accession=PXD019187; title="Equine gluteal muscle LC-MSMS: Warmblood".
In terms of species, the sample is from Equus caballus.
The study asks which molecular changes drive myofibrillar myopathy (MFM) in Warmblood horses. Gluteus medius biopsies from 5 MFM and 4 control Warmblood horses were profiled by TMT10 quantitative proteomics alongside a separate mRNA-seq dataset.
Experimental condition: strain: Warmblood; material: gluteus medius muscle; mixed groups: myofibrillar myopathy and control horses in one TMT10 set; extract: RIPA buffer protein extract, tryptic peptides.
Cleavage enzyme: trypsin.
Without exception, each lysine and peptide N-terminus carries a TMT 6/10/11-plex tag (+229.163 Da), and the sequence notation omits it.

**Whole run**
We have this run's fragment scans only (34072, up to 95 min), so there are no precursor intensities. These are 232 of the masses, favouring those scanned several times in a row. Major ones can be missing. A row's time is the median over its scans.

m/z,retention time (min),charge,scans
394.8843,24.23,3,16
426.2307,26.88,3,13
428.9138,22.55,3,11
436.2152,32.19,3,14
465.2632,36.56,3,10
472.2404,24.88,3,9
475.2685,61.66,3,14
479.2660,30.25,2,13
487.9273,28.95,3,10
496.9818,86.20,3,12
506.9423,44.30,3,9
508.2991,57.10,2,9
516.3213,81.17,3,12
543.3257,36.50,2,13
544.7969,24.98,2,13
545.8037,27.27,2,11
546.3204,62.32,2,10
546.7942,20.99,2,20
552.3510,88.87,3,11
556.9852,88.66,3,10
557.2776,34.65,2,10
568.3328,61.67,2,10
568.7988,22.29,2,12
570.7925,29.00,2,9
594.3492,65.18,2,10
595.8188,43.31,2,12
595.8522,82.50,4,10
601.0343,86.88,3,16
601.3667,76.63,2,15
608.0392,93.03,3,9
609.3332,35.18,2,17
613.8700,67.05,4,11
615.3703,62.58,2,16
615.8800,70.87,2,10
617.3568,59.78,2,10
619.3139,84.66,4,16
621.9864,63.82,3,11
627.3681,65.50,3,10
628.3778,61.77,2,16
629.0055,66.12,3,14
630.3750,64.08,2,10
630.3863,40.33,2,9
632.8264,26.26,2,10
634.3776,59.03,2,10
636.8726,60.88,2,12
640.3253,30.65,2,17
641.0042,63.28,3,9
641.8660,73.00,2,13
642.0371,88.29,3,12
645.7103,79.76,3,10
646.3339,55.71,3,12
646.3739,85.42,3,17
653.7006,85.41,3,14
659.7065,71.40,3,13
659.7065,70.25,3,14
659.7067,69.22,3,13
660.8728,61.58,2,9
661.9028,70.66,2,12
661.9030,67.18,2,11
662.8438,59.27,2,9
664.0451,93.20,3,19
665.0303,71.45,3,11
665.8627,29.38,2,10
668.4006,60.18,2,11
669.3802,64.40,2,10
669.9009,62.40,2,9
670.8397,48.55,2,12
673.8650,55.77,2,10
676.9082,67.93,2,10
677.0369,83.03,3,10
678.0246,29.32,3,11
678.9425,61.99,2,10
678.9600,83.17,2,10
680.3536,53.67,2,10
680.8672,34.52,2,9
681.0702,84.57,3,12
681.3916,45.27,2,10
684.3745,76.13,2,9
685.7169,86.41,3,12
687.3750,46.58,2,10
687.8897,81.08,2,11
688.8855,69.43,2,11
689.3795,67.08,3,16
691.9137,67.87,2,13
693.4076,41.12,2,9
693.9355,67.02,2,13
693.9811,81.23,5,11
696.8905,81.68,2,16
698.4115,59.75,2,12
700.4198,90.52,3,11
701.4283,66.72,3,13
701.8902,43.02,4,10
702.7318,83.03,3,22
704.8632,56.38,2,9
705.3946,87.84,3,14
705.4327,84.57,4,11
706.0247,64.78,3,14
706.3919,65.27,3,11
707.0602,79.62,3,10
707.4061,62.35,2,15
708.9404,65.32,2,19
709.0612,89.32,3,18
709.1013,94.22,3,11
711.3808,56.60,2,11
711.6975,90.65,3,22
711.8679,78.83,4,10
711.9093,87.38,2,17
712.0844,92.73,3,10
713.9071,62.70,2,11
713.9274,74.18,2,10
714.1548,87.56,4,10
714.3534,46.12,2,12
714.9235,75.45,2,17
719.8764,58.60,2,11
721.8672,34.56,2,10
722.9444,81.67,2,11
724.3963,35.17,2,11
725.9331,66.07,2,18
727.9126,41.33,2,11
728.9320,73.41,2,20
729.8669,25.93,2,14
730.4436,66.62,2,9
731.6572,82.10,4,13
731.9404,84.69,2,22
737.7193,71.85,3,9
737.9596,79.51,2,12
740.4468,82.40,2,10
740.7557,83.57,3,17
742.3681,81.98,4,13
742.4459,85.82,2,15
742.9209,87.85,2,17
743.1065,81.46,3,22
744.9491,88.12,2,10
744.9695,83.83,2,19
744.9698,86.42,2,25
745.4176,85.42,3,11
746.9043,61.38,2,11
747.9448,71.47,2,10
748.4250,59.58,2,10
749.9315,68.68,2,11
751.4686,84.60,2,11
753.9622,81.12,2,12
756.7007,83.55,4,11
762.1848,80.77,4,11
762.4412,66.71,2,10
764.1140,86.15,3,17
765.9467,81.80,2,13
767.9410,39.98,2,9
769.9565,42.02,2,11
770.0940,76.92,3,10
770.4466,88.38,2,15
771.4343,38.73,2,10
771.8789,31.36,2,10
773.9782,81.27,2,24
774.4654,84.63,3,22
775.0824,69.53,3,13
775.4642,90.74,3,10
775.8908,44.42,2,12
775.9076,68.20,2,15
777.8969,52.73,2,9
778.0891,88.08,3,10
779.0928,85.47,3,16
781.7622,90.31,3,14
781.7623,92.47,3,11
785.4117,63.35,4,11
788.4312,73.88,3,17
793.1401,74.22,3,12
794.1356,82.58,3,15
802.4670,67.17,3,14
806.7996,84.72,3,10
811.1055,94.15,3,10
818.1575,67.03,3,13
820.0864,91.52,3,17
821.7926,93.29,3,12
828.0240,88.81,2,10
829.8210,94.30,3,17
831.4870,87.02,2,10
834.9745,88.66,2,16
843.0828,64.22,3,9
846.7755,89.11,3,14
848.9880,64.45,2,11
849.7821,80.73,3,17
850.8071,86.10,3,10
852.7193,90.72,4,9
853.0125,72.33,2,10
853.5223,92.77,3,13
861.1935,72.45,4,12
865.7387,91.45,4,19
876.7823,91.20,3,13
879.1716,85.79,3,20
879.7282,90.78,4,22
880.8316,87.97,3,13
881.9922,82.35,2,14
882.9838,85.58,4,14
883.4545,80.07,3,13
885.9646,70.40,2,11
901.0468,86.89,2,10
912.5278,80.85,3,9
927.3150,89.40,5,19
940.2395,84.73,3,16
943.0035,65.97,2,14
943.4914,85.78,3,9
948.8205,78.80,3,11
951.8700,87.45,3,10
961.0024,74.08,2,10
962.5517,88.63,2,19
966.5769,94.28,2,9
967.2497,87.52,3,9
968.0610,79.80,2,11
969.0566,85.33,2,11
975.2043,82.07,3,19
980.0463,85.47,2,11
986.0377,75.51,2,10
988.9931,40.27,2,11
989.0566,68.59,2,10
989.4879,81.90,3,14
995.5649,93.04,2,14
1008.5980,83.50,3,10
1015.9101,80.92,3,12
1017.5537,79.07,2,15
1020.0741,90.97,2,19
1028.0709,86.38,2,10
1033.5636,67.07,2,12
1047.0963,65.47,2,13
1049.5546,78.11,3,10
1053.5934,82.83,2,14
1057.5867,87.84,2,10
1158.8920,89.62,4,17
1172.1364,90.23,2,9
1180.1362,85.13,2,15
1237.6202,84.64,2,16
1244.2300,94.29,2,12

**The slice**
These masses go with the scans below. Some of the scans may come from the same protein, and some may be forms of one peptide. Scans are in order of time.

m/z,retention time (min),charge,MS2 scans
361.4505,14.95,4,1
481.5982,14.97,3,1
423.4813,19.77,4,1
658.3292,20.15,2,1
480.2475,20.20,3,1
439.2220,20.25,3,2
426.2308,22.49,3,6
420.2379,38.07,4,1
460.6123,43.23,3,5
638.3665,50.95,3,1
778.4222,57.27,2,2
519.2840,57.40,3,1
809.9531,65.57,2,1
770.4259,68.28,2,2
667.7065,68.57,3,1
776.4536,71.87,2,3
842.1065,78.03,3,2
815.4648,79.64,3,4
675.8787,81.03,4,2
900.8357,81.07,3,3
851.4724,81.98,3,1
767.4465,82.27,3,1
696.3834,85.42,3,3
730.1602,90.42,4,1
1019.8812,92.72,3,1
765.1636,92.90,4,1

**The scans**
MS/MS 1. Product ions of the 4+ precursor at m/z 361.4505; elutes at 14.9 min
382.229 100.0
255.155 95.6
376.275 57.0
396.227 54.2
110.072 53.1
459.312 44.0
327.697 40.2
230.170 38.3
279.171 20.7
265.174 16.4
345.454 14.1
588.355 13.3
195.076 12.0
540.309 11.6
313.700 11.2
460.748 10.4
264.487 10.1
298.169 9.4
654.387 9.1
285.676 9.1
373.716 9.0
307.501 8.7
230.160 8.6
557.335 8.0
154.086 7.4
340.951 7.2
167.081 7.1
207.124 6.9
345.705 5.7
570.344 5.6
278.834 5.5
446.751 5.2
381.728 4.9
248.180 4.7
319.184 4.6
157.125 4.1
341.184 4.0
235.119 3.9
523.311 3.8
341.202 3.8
Assignments: 110.072 imm H, 230.170 tag ion, 264.487 b(5)^3, 279.171 b(3)^2, 307.501 b(6)^3, 319.184 b(4)-NH3^2, 327.697 b(4)^2, 345.454 p-CH4SO^4, 345.705 p-CH4SO^4 13C, 376.275 y(1), 396.227 b(5)^2, 459.312 y(2)-CH4SO, 460.748 b(6)^2, 523.311 y(2), 540.309 b(3)-NH3, 557.335 b(3), 588.355 y(3)-CH4SO, 654.387 b(4)
Leading candidate: RGNPHEM[+15.9949]K
Certainty: 0.99

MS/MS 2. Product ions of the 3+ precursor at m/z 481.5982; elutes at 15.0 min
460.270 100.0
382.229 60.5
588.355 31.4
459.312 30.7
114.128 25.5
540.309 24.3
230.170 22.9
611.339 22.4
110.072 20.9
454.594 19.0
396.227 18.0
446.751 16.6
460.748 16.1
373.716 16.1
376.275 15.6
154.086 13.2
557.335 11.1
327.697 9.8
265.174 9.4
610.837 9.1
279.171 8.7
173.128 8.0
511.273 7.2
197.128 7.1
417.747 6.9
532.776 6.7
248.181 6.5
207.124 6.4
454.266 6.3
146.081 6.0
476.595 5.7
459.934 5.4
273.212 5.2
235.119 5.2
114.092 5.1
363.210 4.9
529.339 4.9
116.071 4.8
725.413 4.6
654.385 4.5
The same neutral mass as scan 1, in a different charge state and at about the same time. The peaks in common include scan 1's b(3), b(3)^2, b(4), b(4)^2, b(5)^2, b(6)^2 and y(1).
Assignments: 110.072 imm H, 230.170 tag ion, 279.171 b(3)^2, 327.697 b(4)^2, 376.275 y(1), 396.227 b(5)^2, 459.312 y(2)-CH4SO, 460.270 p-CH4SO^3, 460.748 b(6)^2, 529.339 a(3), 540.309 b(3)-NH3, 557.335 b(3), 588.355 y(3)-CH4SO, 654.385 b(4), 725.413 y(4)-CH4SO
Leading candidate: RGNPHEM[+15.9949]K
Certainty: 0.99

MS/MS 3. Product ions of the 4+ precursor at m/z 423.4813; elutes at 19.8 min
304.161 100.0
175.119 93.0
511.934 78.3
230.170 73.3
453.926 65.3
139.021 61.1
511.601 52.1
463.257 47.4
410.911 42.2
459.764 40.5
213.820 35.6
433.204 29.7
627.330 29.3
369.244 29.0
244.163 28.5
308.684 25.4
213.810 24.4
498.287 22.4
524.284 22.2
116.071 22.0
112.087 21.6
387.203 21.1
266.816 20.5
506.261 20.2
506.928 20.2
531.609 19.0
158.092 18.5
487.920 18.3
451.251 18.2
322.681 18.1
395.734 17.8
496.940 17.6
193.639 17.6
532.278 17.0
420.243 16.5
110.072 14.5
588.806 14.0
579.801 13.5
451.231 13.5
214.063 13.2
Assignments: 112.087 imm R-NH3, 158.092 y(1)-NH3, 175.119 y(1), 193.639 b(1)^2, 230.170 tag ion, 304.161 y(2), 322.681 b(3)^2, 387.203 b(4)^2, 395.734 y(4)^2, 420.243 b(6)^3, 433.204 y(3), 451.231 b(5)^2, 451.251 y(5)-NH3^2, 459.764 y(5)^2, 463.257 b(7)^3, 498.287 b(2)-NH3, 524.284 y(6)^2, 579.801 y(7)-H2O^2, 588.806 y(7)^2, 627.330 b(3)-NH3
Leading candidate: REEEQKEER
Certainty: 0.99

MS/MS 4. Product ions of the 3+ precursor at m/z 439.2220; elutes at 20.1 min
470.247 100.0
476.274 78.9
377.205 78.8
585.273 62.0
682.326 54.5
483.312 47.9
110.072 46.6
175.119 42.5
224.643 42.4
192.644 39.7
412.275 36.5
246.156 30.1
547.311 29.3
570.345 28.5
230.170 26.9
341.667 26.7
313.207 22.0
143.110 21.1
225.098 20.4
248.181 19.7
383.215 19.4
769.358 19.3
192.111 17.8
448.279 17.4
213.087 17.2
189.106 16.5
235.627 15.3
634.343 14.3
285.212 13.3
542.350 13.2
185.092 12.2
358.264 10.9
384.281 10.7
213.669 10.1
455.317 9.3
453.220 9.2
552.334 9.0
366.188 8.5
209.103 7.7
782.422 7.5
Assignments: 110.072 imm H, 175.119 y(1), 185.092 int SP, 192.111 y(3)^2, 209.103 int HA, 213.087 int PD, 225.098 int SH, 230.170 tag ion, 235.627 y(4)^2, 246.156 y(2), 341.667 y(6)^2, 366.188 y(3)-NH3, 377.205 b(1), 383.215 y(3), 412.275 b(2)-CH4SO, 448.279 a(2), 453.220 y(4)-NH3, 470.247 y(4), 476.274 b(2), 483.312 b(3)-CH4SO, 547.311 b(3), 570.345 b(4)-CH4SO, 585.273 y(5), 634.343 b(4), 682.326 y(6), 769.358 y(7), 782.422 b(6)-CH4SO
Leading candidate: M[+15.9949]VASPDSHAR
Certainty: 0.99

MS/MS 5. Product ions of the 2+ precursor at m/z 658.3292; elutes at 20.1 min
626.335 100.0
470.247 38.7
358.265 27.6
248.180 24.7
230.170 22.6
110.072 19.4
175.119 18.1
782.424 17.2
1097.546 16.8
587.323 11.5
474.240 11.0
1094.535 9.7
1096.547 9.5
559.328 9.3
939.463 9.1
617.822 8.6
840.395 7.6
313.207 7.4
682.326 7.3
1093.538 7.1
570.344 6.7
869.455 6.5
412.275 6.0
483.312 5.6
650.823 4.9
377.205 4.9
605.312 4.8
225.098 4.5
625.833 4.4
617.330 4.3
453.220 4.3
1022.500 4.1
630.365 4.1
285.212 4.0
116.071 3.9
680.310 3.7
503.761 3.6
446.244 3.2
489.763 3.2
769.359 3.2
The same neutral mass as scan 4, in a different charge state and at about the same time. The peaks in common include that scan's b(1), y(1), y(4), y(6) and y(7).
Assignments: 110.072 imm H, 175.119 y(1), 230.170 tag ion, 377.205 b(1), 412.275 b(2)-CH4SO, 453.220 y(4)-NH3, 470.247 y(4), 483.312 b(3)-CH4SO, 570.344 b(4)-CH4SO, 626.335 p-CH4SO^2, 682.326 y(6), 769.359 y(7), 782.424 b(6)-CH4SO, 840.395 y(8), 869.455 b(7)-CH4SO, 939.463 y(9)
Leading candidate: M[+15.9949]VASPDSHAR
Certainty: 0.99

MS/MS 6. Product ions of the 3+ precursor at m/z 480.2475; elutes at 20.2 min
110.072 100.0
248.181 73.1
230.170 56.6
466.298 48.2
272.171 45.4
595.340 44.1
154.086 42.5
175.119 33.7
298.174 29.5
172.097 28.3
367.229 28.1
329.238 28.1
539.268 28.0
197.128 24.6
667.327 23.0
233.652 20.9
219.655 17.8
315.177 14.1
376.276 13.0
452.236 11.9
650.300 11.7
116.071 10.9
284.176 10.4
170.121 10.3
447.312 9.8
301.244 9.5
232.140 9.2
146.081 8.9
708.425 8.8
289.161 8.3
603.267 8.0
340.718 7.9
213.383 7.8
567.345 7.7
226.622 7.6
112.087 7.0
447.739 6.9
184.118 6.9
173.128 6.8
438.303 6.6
Assignments: 110.072 imm H, 112.087 imm R-NH3, 175.119 y(1), 230.170 tag ion, 232.140 y(2), 233.652 b(2)^2, 298.174 b(3)^2, 301.244 a(1), 315.177 y(3)-CH4SO, 329.238 b(1), 438.303 a(2), 452.236 y(4)-CH4SO, 466.298 b(2), 539.268 y(5)-CH4SO, 567.345 a(3), 595.340 b(3), 603.267 y(5), 667.327 y(6)-CH4SO, 708.425 b(4)
Leading candidate: VHEIQSHM[+15.9949]GR
Certainty: 0.99

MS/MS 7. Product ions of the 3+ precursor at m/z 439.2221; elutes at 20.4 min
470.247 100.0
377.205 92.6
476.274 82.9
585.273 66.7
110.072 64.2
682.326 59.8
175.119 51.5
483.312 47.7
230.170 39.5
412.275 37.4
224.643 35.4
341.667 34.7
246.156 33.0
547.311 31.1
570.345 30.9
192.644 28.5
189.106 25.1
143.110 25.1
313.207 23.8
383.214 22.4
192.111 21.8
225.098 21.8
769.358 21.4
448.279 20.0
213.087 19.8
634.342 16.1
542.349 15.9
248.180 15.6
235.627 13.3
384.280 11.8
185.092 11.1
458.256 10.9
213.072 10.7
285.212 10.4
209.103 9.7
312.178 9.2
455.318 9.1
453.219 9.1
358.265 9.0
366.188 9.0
Same precursor as scan 4 and at about the same time. The peaks in common include scan 4's y(3), y(3)^2, y(4), y(4)^2, y(5), y(6), y(6)^2 and y(7).
Assignments: 110.072 imm H, 175.119 y(1), 185.092 int SP, 192.111 y(3)^2, 209.103 int HA, 213.087 int PD, 225.098 int SH, 230.170 tag ion, 235.627 y(4)^2, 246.156 y(2), 341.667 y(6)^2, 366.188 y(3)-NH3, 377.205 b(1), 383.214 y(3), 412.275 b(2)-CH4SO, 448.279 a(2), 453.219 y(4)-NH3, 470.247 y(4), 476.274 b(2), 483.312 b(3)-CH4SO, 547.311 b(3), 570.345 b(4)-CH4SO, 585.273 y(5), 634.342 b(4), 682.326 y(6), 769.358 y(7)
Leading candidate: M[+15.9949]VASPDSHAR
Certainty: 0.99

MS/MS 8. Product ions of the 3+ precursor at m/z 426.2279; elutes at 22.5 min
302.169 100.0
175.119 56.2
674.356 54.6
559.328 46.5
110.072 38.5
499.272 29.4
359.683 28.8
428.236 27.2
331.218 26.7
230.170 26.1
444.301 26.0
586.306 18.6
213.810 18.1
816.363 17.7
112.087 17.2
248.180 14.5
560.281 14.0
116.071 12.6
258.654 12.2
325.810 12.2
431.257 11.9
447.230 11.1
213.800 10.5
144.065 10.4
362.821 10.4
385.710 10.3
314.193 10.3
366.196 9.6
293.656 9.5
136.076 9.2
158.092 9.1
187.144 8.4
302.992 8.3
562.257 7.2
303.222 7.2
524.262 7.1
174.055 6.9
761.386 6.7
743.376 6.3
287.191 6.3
Assignments: 112.087 imm R-NH3, 158.092 y(1)-NH3, 175.119 y(1), 230.170 tag ion, 258.654 y(4)^2, 293.656 y(5)-NH3^2, 302.169 y(5)^2, 303.222 a(1), 314.193 y(2)-NH3, 331.218 b(1), 359.683 y(6)^2, 428.236 y(3)-NH3, 444.301 b(2), 499.272 y(4)-NH3, 559.328 b(3), 586.306 y(5)-NH3, 674.356 b(4), 743.376 b(5)-H2O, 761.386 b(5), 816.363 y(7)-NH3
Leading candidate: TLDDSANRR
Certainty: 0.99

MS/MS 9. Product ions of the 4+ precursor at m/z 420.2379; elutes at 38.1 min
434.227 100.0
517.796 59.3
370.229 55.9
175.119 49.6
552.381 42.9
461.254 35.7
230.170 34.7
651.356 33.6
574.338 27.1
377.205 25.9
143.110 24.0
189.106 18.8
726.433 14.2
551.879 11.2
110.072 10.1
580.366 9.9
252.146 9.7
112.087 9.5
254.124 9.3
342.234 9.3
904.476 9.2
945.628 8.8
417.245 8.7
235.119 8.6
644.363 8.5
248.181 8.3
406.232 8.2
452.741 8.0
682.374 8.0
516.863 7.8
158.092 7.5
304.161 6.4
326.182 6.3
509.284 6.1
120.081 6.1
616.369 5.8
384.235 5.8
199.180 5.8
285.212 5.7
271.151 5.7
Assignments: 110.072 imm H, 112.087 imm R-NH3, 158.092 y(1)-NH3, 175.119 y(1), 230.170 tag ion, 235.119 int PH, 271.151 int NR, 304.161 y(2), 326.182 y(5)^2, 370.229 b(2)-CH4SO, 377.205 b(1), 384.235 int INR, 406.232 a(2), 417.245 y(3), 434.227 b(2), 452.741 y(7)-NH3^2, 461.254 y(7)^2, 509.284 y(8)-NH3^2, 517.796 y(8)^2, 574.338 y(9)^2, 580.366 b(4)-CH4SO, 616.369 a(4), 644.363 b(4), 651.356 y(5), 904.476 y(7)-NH3
Leading candidate: M[+15.9949]GPLINRPHLER
Certainty: 0.99

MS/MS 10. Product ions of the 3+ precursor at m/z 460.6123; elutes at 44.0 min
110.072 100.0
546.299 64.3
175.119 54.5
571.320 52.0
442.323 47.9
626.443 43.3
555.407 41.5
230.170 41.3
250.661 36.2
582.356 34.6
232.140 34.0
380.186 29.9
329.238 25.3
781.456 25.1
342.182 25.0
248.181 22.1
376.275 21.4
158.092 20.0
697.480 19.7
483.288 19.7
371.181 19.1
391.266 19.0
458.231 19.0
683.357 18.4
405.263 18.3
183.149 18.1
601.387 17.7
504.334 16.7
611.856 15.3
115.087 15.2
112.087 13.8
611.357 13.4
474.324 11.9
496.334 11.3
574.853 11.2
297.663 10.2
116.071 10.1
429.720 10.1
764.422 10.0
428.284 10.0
Assignments: 112.087 imm R-NH3, 158.092 y(1)-NH3, 175.119 y(1), 230.170 tag ion, 232.140 y(2), 250.661 b(3)^2, 405.263 b(6)^2, 483.288 b(3)-NH3, 571.320 y(5), 574.853 b(9)^2, 582.356 b(4)-NH3, 781.456 y(7)
Leading candidate: GGRVPLPIEGR
Certainty: 0.95
Probably co-isolated: VLIAAHGNSLR [z=3] - 442.323 b(2), 546.299 y(5), 555.407 b(3), 626.443 b(4), 683.357 y(6), 697.480 b(5)

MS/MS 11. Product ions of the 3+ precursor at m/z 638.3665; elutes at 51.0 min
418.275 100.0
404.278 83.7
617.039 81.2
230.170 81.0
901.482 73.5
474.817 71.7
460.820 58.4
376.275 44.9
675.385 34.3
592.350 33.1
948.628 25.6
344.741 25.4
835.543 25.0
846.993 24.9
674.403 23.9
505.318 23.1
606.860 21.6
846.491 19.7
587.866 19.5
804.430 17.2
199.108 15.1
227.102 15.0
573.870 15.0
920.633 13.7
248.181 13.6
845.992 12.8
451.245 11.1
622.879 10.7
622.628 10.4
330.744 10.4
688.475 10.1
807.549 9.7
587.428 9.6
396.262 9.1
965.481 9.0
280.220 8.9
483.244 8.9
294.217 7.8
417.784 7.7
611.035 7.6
Assignments: 230.170 tag ion, 294.217 b(1)^2, 344.741 b(2)^2, 376.275 y(1), 418.275 b(3)^2, 451.245 y(6)-CH4SO^2, 474.817 b(4)^2, 483.244 y(6)^2, 505.318 y(2), 587.428 b(1), 587.866 b(6)^2, 592.350 y(3), 617.039 p-CH4SO^3, 675.385 y(4)-CH4SO, 688.475 b(2), 804.430 y(5)-CH4SO, 807.549 a(3), 835.543 b(3), 901.482 y(6)-CH4SO, 920.633 a(4), 948.628 b(4), 965.481 y(6)
Leading candidate: KTFLPEM[+15.9949]SEK
Certainty: 0.99

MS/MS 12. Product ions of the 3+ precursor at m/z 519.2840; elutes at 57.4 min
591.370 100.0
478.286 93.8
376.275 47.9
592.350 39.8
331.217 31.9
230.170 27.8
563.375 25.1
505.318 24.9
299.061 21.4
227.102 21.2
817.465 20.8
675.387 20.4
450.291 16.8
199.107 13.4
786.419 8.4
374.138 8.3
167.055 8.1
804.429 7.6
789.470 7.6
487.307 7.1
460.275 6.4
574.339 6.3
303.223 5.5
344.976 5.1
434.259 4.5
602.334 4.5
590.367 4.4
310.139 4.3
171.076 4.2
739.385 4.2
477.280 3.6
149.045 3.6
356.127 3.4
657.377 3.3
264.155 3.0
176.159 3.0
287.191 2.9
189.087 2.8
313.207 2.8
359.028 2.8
Relative to scan 11, the neutral mass is about 357.25 Da lighter. Shared peaks include that scan's y(1), y(2) and y(3). Shifted by that mass: scan 11's b(3) to 478.286 (b(2) here), b(4) to 591.370 (b(3) here).
Assignments: 199.107 int PE-CO, 227.102 int PE, 230.170 tag ion, 303.223 a(1), 331.217 b(1), 356.127 int PEM[+15.9949]-H2O, 374.138 int PEM[+15.9949], 376.275 y(1), 450.291 a(2), 460.275 b(2)-H2O, 478.286 b(2), 487.307 y(2)-H2O, 505.318 y(2), 563.375 a(3), 574.339 y(3)-H2O, 591.370 b(3), 592.350 y(3), 675.387 y(4)-CH4SO, 739.385 y(4), 789.470 a(5), 804.429 y(5)-CH4SO, 817.465 b(5)
Leading candidate: TFLPEM[+15.9949]SEK
Certainty: 0.99

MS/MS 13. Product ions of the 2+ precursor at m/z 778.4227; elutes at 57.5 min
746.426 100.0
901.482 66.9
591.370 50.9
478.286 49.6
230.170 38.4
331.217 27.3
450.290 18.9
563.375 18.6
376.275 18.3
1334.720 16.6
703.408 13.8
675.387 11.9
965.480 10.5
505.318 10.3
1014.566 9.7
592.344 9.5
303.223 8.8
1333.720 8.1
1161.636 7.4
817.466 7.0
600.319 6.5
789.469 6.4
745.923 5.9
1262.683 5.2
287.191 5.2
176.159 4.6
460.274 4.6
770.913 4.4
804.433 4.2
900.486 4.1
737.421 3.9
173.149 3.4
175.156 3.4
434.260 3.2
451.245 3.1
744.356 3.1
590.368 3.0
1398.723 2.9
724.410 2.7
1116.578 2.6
The same neutral mass as scan 12, at another charge and at about the same time. Shared peaks include that scan's b(1), b(2), b(3), b(5), y(1), y(2) and y(3).
Assignments: 230.170 tag ion, 303.223 a(1), 331.217 b(1), 376.275 y(1), 450.290 a(2), 460.274 b(2)-H2O, 478.286 b(2), 505.318 y(2), 563.375 a(3), 591.370 b(3), 592.344 y(3), 675.387 y(4)-CH4SO, 746.426 p-CH4SO^2, 789.469 a(5), 804.433 y(5)-CH4SO, 817.466 b(5), 901.482 y(6)-CH4SO, 965.480 y(6), 1014.566 y(7)-CH4SO, 1116.578 b(8)-CH4SO, 1161.636 y(8)-CH4SO
Leading candidate: TFLPEM[+15.9949]SEK
Certainty: 0.99

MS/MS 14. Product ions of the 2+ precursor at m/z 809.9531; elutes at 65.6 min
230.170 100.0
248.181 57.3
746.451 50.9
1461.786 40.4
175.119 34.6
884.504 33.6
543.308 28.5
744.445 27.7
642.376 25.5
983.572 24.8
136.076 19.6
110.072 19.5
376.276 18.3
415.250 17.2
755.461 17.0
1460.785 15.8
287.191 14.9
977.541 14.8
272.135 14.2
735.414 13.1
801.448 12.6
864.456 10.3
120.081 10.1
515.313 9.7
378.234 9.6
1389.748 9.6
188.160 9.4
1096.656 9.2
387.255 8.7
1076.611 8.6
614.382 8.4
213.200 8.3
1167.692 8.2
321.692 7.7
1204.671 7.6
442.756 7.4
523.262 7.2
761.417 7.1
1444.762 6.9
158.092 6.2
Assignments: 136.076 imm Y, 158.092 y(1)-NH3, 175.119 y(1), 230.170 tag ion, 272.135 y(2)-NH3, 287.191 b(1), 387.255 a(2), 415.250 b(2), 515.313 a(3), 523.262 y(4), 543.308 b(3), 614.382 a(4), 642.376 b(4), 735.414 y(6), 755.461 b(5), 801.448 p-NH3^2, 864.456 y(7), 884.504 b(6), 977.541 y(8), 983.572 b(7), 1076.611 y(9), 1096.656 b(8), 1167.692 b(9), 1204.671 y(10)
Leading candidate: GQQVIEVIAYNR
Certainty: 0.99

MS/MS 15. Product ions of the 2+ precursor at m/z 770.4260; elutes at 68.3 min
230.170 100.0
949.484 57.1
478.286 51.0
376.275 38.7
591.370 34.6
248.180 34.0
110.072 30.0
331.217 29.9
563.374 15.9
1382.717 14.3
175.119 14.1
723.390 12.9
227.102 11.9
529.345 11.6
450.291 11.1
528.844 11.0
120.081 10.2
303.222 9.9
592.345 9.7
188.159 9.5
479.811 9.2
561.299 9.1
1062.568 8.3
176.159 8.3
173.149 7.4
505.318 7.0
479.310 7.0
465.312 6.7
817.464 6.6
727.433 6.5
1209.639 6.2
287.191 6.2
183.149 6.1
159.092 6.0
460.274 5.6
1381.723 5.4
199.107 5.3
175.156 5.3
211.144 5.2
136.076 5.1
Compared with scan 12, the neutral mass is about 15.99 Da lighter. Recurring here: scan 12's b(1), b(2), b(3), b(5), y(1), y(2) and y(3). Shifted by that mass: that scan's y(4) to 723.390.
Assignments: 120.081 imm F, 183.149 int LP-CO, 199.107 int PE-CO, 211.144 int LP, 227.102 int PE, 230.170 tag ion, 303.222 a(1), 331.217 b(1), 376.275 y(1), 450.291 a(2), 460.274 b(2)-H2O, 478.286 b(2), 505.318 y(2), 563.374 a(3), 591.370 b(3), 592.345 y(3), 723.390 y(4), 817.464 b(5), 949.484 y(6), 1062.568 y(7), 1209.639 y(8)
Leading candidate: TFLPEMSEK
Certainty: 0.99

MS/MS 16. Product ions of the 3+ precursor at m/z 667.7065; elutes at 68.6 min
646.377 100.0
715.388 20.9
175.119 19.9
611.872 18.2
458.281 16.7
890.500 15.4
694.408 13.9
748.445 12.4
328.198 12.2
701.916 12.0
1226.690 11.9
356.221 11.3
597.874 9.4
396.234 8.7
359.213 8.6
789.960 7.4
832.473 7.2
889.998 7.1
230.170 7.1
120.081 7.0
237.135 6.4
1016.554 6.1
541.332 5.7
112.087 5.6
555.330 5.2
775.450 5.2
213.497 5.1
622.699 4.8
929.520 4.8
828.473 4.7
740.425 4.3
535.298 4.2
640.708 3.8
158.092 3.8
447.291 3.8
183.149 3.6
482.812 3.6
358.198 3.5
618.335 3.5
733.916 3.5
Assignments: 112.087 imm R-NH3, 120.081 imm F, 158.092 y(1)-NH3, 175.119 y(1), 230.170 tag ion, 356.221 b(4)^2, 359.213 b(1), 396.234 b(5)-NH3^2, 458.281 b(2), 535.298 y(4), 555.330 b(3), 611.872 b(9)^2, 618.335 y(5)-CH4SO, 646.377 p-CH4SO^3, 694.408 b(4)-NH3, 715.388 y(12)-NH3^2, 733.916 b(11)^2, 828.473 y(7)-CH4SO, 929.520 y(8)-CH4SO, 1016.554 y(9)-CH4SO, 1226.690 y(11)-CH4SO
Leading candidate: EVPRPLSTLPM[+15.9949]FNVR
Certainty: 0.99

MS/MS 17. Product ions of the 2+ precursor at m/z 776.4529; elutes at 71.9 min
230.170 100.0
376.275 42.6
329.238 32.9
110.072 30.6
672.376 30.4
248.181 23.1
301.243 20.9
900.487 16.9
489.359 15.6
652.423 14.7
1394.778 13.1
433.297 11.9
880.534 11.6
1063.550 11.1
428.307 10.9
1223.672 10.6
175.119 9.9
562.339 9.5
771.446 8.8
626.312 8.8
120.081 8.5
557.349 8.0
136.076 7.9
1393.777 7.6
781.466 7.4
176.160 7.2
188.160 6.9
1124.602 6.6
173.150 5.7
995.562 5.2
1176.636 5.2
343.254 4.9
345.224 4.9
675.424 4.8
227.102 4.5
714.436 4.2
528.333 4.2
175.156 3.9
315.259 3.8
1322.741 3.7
Assignments: 136.076 imm Y, 230.170 tag ion, 301.243 a(1), 329.238 b(1), 376.275 y(1), 428.307 b(2), 489.359 y(2), 557.349 b(3), 652.423 y(3), 672.376 b(4), 771.446 b(5), 781.466 y(4), 880.534 y(5), 900.487 b(6), 995.562 y(6), 1063.550 b(7), 1124.602 y(7), 1176.636 b(8), 1223.672 y(8)
Leading candidate: VVEDVEYLK
Certainty: 0.99

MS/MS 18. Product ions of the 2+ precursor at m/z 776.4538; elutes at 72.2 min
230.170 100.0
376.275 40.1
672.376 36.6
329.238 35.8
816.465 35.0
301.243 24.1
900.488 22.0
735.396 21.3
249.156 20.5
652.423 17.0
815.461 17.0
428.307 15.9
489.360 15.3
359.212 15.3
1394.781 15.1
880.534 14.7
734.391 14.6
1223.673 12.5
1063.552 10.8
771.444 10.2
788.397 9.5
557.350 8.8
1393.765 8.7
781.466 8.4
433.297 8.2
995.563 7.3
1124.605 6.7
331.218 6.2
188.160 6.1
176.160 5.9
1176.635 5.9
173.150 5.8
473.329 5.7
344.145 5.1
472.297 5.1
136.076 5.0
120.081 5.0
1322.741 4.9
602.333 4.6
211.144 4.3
The same precursor as scan 17 and at about the same time. Recurring here: scan 17's y(1), y(2), y(3), y(4), y(5), y(6), y(7) and y(8).
Assignments: 136.076 imm Y, 230.170 tag ion, 301.243 a(1), 329.238 b(1), 344.145 int VED, 376.275 y(1), 428.307 b(2), 489.360 y(2), 557.350 b(3), 652.423 y(3), 672.376 b(4), 771.444 b(5), 781.466 y(4), 880.534 y(5), 900.488 b(6), 995.563 y(6), 1063.552 b(7), 1124.605 y(7), 1176.635 b(8), 1223.673 y(8)
Leading candidate: VVEDVEYLK
Certainty: 0.99

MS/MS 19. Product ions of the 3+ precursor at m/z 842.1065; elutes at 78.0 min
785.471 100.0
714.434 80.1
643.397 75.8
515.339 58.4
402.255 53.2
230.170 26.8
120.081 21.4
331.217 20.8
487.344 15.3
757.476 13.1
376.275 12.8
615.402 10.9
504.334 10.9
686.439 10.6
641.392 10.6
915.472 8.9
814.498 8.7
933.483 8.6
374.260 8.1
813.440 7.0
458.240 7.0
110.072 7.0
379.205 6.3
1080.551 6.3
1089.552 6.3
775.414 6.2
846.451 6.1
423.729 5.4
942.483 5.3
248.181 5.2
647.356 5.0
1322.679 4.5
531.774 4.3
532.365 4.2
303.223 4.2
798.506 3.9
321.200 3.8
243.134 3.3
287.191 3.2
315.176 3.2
Assignments: 110.072 imm H, 120.081 imm F, 230.170 tag ion, 287.191 b(1), 321.200 y(3)^2, 376.275 y(1), 504.334 y(2), 641.392 y(3), 647.356 b(5), 775.414 b(6), 813.440 y(5), 846.451 b(7), 915.472 b(8)-H2O, 933.483 b(8), 942.483 y(6), 1080.551 b(9), 1089.552 y(7), 1322.679 b(11)
Leading candidate: GTTGTQASFLELFEGDHQK
Certainty: 0.99

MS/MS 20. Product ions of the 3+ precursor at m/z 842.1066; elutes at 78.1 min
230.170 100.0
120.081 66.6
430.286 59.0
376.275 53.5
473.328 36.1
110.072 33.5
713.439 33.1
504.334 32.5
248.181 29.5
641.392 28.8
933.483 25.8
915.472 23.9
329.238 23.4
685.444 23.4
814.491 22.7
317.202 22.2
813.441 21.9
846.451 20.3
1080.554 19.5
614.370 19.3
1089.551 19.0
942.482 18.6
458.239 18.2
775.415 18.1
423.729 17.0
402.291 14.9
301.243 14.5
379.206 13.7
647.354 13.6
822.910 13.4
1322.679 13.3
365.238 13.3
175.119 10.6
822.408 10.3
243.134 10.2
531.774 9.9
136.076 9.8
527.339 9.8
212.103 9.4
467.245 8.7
Same precursor as scan 19 and at about the same time. The peaks in common include scan 19's b(9), b(11), y(1), y(2), y(3), y(5), y(6) and y(7).
Assignments: 110.072 imm H, 120.081 imm F, 230.170 tag ion, 243.134 int LE, 376.275 y(1), 504.334 y(2), 641.392 y(3), 647.354 b(5), 775.415 b(6), 813.441 y(5), 846.451 b(7), 915.472 b(8)-H2O, 933.483 b(8), 942.482 y(6), 1080.554 b(9), 1089.551 y(7), 1322.679 b(11)
Leading candidate: GTTGTQASFLELFEGDHQK
Certainty: 0.99

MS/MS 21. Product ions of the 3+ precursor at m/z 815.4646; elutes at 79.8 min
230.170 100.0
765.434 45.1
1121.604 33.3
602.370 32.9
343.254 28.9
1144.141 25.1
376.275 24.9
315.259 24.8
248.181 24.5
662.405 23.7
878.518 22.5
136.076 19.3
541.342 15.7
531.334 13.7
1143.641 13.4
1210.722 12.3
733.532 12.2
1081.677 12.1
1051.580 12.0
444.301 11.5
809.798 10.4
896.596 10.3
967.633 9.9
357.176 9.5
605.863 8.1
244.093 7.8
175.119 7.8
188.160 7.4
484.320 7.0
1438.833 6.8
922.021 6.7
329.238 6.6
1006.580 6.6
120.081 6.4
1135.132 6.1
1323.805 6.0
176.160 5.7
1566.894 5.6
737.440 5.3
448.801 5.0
Assignments: 136.076 imm Y, 230.170 tag ion, 244.093 int QD, 315.259 a(1), 343.254 b(1), 357.176 int LQD, 376.275 y(1), 444.301 b(2), 448.801 y(3)^2, 484.320 y(4)^2, 531.334 b(3), 541.342 y(5)^2, 602.370 b(4), 605.863 y(6)^2, 662.405 y(7)^2, 733.532 y(2), 737.440 a(5), 765.434 b(5), 809.798 p-NH3^3, 878.518 b(6), 896.596 y(3), 922.021 y(11)^2, 967.633 y(4), 1006.580 b(7), 1051.580 y(14)^2, 1081.677 y(5), 1121.604 b(8), 1210.722 y(6), 1323.805 y(7), 1438.833 y(8), 1566.894 y(9)
Leading candidate: ITSAYLQDIENAYKK
Certainty: 0.99

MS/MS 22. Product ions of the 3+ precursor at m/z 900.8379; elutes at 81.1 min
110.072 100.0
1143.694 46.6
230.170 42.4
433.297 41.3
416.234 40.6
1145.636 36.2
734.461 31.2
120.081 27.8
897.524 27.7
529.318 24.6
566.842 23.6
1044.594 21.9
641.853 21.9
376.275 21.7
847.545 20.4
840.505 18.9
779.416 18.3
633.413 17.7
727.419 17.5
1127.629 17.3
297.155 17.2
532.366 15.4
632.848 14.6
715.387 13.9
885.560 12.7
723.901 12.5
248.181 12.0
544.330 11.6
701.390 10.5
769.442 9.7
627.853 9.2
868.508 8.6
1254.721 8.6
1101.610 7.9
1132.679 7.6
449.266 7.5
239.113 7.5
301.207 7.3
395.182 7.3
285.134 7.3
Assignments: 110.072 imm H, 120.081 imm F, 230.170 tag ion, 239.113 int TH, 285.134 int HF, 297.155 int QPA, 301.207 b(1), 376.275 y(1), 416.234 b(2), 433.297 y(2), 529.318 b(3), 532.366 y(3), 632.848 b(10)-H2O^2, 633.413 y(4), 641.853 b(10)^2, 715.387 b(11)^2, 727.419 b(5), 734.461 y(5), 769.442 y(12)-H2O^2, 779.416 b(12)^2, 840.505 b(6), 847.545 y(6), 897.524 b(7), 1044.594 b(8), 1127.629 b(9)-H2O, 1143.694 y(9), 1145.636 b(9), 1254.721 y(10)-NH3
Leading candidate: ADLPTLGFTHFQPAQLTTVGK
Certainty: 0.99

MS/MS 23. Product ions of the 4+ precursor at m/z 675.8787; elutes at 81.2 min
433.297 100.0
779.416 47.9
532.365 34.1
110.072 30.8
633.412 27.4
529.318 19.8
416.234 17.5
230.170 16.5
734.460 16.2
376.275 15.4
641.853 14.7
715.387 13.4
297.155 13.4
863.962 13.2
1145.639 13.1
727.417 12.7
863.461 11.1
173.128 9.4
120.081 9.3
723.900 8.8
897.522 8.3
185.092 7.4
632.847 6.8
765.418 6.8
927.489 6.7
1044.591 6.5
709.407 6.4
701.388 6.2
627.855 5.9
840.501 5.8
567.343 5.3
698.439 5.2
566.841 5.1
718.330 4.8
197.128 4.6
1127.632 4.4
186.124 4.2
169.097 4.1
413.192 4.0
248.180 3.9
Same neutral mass as scan 22, at another charge and at about the same time. Recurring here: that scan's b(10)^2, b(11)^2, b(12)^2, y(1), y(2), y(3), y(4) and y(5).
Assignments: 110.072 imm H, 120.081 imm F, 169.097 int PA, 230.170 tag ion, 297.155 int QPA, 376.275 y(1), 413.192 int HFQ, 416.234 b(2), 433.297 y(2), 529.318 b(3), 532.365 y(3), 632.847 b(10)-H2O^2, 633.412 y(4), 641.853 b(10)^2, 709.407 b(5)-H2O, 715.387 b(11)^2, 727.417 b(5), 734.460 y(5), 779.416 b(12)^2, 840.501 b(6), 863.461 b(14)^2, 863.962 b(14)^2 13C, 897.522 b(7), 927.489 b(15)^2, 1044.591 b(8), 1127.632 b(9)-H2O, 1145.639 b(9)
Leading candidate: ADLPTLGFTHFQPAQLTTVGK
Certainty: 0.99

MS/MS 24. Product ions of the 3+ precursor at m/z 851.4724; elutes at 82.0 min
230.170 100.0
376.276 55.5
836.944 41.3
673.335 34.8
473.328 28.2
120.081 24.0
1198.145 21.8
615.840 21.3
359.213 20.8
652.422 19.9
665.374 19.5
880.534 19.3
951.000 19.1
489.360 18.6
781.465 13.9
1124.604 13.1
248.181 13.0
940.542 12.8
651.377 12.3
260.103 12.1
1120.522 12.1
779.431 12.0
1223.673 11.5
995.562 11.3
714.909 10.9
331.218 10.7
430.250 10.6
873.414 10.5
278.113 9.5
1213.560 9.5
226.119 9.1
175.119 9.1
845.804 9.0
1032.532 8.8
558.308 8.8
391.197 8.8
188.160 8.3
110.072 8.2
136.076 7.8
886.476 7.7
Compared with scan 18, this peptide measures about 1000.50 Da heavier. Shared peaks include that scan's y(1), y(2), y(3), y(4), y(5), y(6), y(7) and y(8).
Assignments: 136.076 imm Y, 230.170 tag ion, 331.218 a(1), 359.213 b(1), 376.276 y(1), 430.250 b(2), 489.360 y(2), 558.308 b(3), 615.840 b(7)^2, 652.422 y(3), 665.374 b(8)^2, 673.335 b(4), 714.909 b(9)^2, 779.431 b(10)^2, 781.465 y(4), 836.944 b(11)^2, 845.804 p-NH3^3, 873.414 b(6), 880.534 y(5), 886.476 b(12)^2, 940.542 y(12)^2, 951.000 b(13)^2, 995.562 y(6), 1032.532 b(14)^2, 1124.604 y(7), 1223.673 y(8)
Leading candidate: EAQDAEKVVEDVEYLK
Certainty: 0.99

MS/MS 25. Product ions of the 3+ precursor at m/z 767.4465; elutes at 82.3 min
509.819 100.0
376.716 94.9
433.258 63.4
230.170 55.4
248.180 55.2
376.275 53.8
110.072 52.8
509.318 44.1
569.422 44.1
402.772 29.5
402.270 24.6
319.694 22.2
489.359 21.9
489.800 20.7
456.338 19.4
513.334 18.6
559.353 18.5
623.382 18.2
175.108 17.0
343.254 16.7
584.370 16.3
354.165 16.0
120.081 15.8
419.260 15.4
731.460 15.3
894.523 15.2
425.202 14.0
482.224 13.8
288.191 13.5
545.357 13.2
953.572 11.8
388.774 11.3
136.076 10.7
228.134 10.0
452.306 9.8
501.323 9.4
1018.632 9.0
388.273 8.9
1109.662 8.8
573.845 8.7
Assignments: 110.072 imm H, 136.076 imm Y, 230.170 tag ion, 319.694 b(4)^2, 376.275 y(1), 376.716 b(5)^2, 433.258 b(6)^2, 489.359 y(2), 489.800 b(7)^2, 501.323 b(3), 573.845 b(9)-H2O^2, 731.460 y(4), 894.523 y(5)
Leading candidate: TLGHNLLVSELYNQLK
Certainty: 0.98

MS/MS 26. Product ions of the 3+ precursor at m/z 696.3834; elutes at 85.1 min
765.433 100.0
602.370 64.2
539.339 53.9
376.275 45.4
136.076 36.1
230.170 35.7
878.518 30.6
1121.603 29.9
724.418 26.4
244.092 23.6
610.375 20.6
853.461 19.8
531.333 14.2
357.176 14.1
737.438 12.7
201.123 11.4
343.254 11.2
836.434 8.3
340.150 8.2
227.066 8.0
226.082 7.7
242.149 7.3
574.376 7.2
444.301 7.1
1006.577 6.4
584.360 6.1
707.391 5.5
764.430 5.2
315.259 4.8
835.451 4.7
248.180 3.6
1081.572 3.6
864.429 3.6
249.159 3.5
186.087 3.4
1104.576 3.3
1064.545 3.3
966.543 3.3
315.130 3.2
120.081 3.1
Against scan 21, this peptide measures about 357.24 Da lighter. Shared peaks include that scan's b(2), b(3), b(4), b(5), b(6), b(7), b(8) and y(1). Moved by the same mass: that scan's y(4) to 610.375 (y(3) here), y(5) to 724.418 (y(4) here), y(6) to 853.461 (y(5) here), y(7) to 966.543 (y(6) here), y(8) to 1081.572 (y(7) here).
Assignments: 136.076 imm Y, 186.087 int NA, 230.170 tag ion, 242.149 int LQ, 244.092 int QD, 315.130 int ENA, 315.259 a(1), 343.254 b(1), 357.176 int LQD, 376.275 y(1), 444.301 b(2), 531.333 b(3), 539.339 y(2), 574.376 a(4), 584.360 b(4)-H2O, 602.370 b(4), 610.375 y(3), 707.391 y(4)-NH3, 724.418 y(4), 737.438 a(5), 765.433 b(5), 835.451 y(5)-H2O, 836.434 y(5)-NH3, 853.461 y(5), 864.429 y(13)-NH3^2, 878.518 b(6), 966.543 y(6), 1006.577 b(7), 1064.545 y(7)-NH3, 1081.572 y(7), 1104.576 b(8)-NH3, 1121.603 b(8)
Leading candidate: ITSAYLQDIENAYK
Certainty: 0.99

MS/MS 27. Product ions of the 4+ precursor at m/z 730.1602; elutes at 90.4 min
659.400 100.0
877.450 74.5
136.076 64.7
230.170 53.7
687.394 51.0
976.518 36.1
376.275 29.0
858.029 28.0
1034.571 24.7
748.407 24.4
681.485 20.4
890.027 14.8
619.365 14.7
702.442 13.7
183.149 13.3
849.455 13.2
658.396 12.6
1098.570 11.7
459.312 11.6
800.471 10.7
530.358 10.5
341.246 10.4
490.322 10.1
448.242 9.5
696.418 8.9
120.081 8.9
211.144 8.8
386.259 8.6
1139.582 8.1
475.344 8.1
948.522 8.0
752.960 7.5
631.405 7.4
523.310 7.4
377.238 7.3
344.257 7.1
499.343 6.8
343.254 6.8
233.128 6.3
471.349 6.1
Assignments: 120.081 imm F, 136.076 imm Y, 230.170 tag ion, 376.275 y(1), 377.238 b(1), 459.312 y(2)-CH4SO, 490.322 b(2), 523.310 y(2), 619.365 b(3), 681.485 int PLLK, 748.407 b(4), 849.455 a(5), 858.029 y(11)-CH4SO^2, 877.450 b(5), 890.027 y(11)^2, 948.522 a(6), 976.518 b(6), 1034.571 y(7)-CH4SO, 1098.570 y(7), 1139.582 b(7)
Leading candidate: FLEEEVYPLLKPYESVM[+15.9949]K
Certainty: 0.99

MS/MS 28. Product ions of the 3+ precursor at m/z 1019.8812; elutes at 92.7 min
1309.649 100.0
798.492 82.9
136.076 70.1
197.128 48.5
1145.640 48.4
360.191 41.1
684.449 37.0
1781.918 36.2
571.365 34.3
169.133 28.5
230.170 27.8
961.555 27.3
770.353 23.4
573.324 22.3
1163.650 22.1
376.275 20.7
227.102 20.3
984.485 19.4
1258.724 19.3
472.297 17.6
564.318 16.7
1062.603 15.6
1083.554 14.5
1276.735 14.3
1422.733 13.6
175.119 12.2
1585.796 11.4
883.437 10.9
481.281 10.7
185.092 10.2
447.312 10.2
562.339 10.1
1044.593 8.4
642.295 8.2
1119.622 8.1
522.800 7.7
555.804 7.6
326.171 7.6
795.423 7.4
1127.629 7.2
Assignments: 136.076 imm Y, 169.133 int PV-CO, 175.119 y(1), 197.128 int PV, 227.102 int PE, 230.170 tag ion, 326.171 int PEV, 360.191 int PVY, 472.297 b(2), 571.365 b(3), 642.295 y(5), 684.449 b(4), 770.353 y(7), 798.492 b(5), 883.437 y(8), 961.555 b(6), 984.485 y(9), 1044.593 b(7)-H2O, 1062.603 b(7), 1083.554 y(10), 1145.640 b(8)-H2O, 1163.650 b(8), 1258.724 b(9)-H2O, 1276.735 b(9), 1309.649 y(12), 1422.733 y(13), 1585.796 y(14), 1781.918 y(16)
Leading candidate: LEVLNYTTIPVYLPEVTIGAHQSDR
Certainty: 0.99

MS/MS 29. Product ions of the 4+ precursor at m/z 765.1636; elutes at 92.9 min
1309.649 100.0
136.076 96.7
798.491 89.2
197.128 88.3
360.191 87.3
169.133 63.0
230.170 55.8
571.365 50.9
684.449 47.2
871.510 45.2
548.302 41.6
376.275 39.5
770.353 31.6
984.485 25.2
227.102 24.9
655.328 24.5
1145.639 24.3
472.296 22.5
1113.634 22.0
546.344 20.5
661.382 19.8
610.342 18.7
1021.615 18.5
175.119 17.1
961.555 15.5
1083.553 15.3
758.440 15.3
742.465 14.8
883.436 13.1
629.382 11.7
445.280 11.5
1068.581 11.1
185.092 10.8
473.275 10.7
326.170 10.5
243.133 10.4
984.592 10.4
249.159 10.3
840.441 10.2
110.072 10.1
The same neutral mass as scan 28, in a different charge state and at about the same time. Shared peaks include that scan's b(5), b(6), y(1), y(7), y(8), y(9), y(10) and y(12).
Assignments: 110.072 imm H, 136.076 imm Y, 169.133 int PV-CO, 175.119 y(1), 197.128 int PV, 227.102 int PE, 230.170 tag ion, 326.170 int PEV, 360.191 int PVY, 472.296 b(2), 473.275 int IPVY, 571.365 b(3), 655.328 y(12)^2, 684.449 b(4), 770.353 y(7), 798.491 b(5), 883.436 y(8), 961.555 b(6), 984.485 y(9), 1083.553 y(10), 1145.639 b(8)-H2O, 1309.649 y(12)
Leading candidate: LEVLNYTTIPVYLPEVTIGAHQSDR
Certainty: 0.90

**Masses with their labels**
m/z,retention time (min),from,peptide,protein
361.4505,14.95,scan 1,RGNPHEM[+15.9949]K,NDUFA10
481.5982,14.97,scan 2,RGNPHEM[+15.9949]K,NDUFA10
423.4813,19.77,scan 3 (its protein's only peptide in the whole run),REEEQKEER,MYOM3 (rests on one peptide)
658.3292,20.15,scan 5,M[+15.9949]VASPDSHAR,SGCA
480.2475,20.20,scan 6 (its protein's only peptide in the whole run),VHEIQSHM[+15.9949]GR,GOSR2 (rests on one peptide)
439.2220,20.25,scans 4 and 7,M[+15.9949]VASPDSHAR,SGCA
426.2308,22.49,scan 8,TLDDSANRR,Adenylosuccinate lyase (K9K2I6)
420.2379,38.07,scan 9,M[+15.9949]GPLINRPHLER,4-trimethylaminobutyraldehyde dehydrogenase (A0A9L0S1T3)
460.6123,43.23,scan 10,GGRVPLPIEGR,SGCA
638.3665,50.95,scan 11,KTFLPEM[+15.9949]SEK,NDUFA10
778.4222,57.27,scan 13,TFLPEM[+15.9949]SEK,NDUFA10
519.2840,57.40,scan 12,TFLPEM[+15.9949]SEK,NDUFA10
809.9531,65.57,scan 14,GQQVIEVIAYNR,SGCA
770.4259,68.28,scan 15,TFLPEMSEK,NDUFA10
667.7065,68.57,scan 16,EVPRPLSTLPM[+15.9949]FNVR,SGCA
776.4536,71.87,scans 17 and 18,VVEDVEYLK,NDUFA10
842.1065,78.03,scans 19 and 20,GTTGTQASFLELFEGDHQK,Adenylosuccinate lyase (K9K2I6)
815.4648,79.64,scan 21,ITSAYLQDIENAYKK,NDUFA10
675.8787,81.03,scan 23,ADLPTLGFTHFQPAQLTTVGK,Adenylosuccinate lyase (K9K2I6)
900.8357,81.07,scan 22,ADLPTLGFTHFQPAQLTTVGK,Adenylosuccinate lyase (K9K2I6)
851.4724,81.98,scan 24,EAQDAEKVVEDVEYLK,NDUFA10
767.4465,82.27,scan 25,TLGHNLLVSELYNQLK,CUL4A
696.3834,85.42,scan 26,ITSAYLQDIENAYK,NDUFA10
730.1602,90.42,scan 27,FLEEEVYPLLKPYESVM[+15.9949]K,Adenylosuccinate lyase (K9K2I6)
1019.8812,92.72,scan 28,LEVLNYTTIPVYLPEVTIGAHQSDR,NDUFA10
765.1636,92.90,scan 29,LEVLNYTTIPVYLPEVTIGAHQSDR,NDUFA10

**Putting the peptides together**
- Scans 1, 2, 11, 12, 13, 15, 17, 18, 21, 24, 26, 28 and 29: 8 peptides of NADH dehydrogenase [ubiquinone] 1 alpha subcomplex subunit 10, mitochondrial (NDUFA10, A0A9L0SF30). These scans cover residues 221-252, 262-277 and 302-326 of its 382 residues.
- Scans 4, 5, 7, 10, 14 and 16: 4 peptides of Sarcoglycan alpha (SGCA, F6ZS51). These scans cover residues 99-110, 182-192, 212-221 and 384-398 of its 419 residues.
- Scans 8, 19, 20, 22, 23 and 27: 4 peptides of Adenylosuccinate lyase (K9K2I6). These scans cover residues 120-140, 170-188, 300-308 and 430-447 of its 454 residues.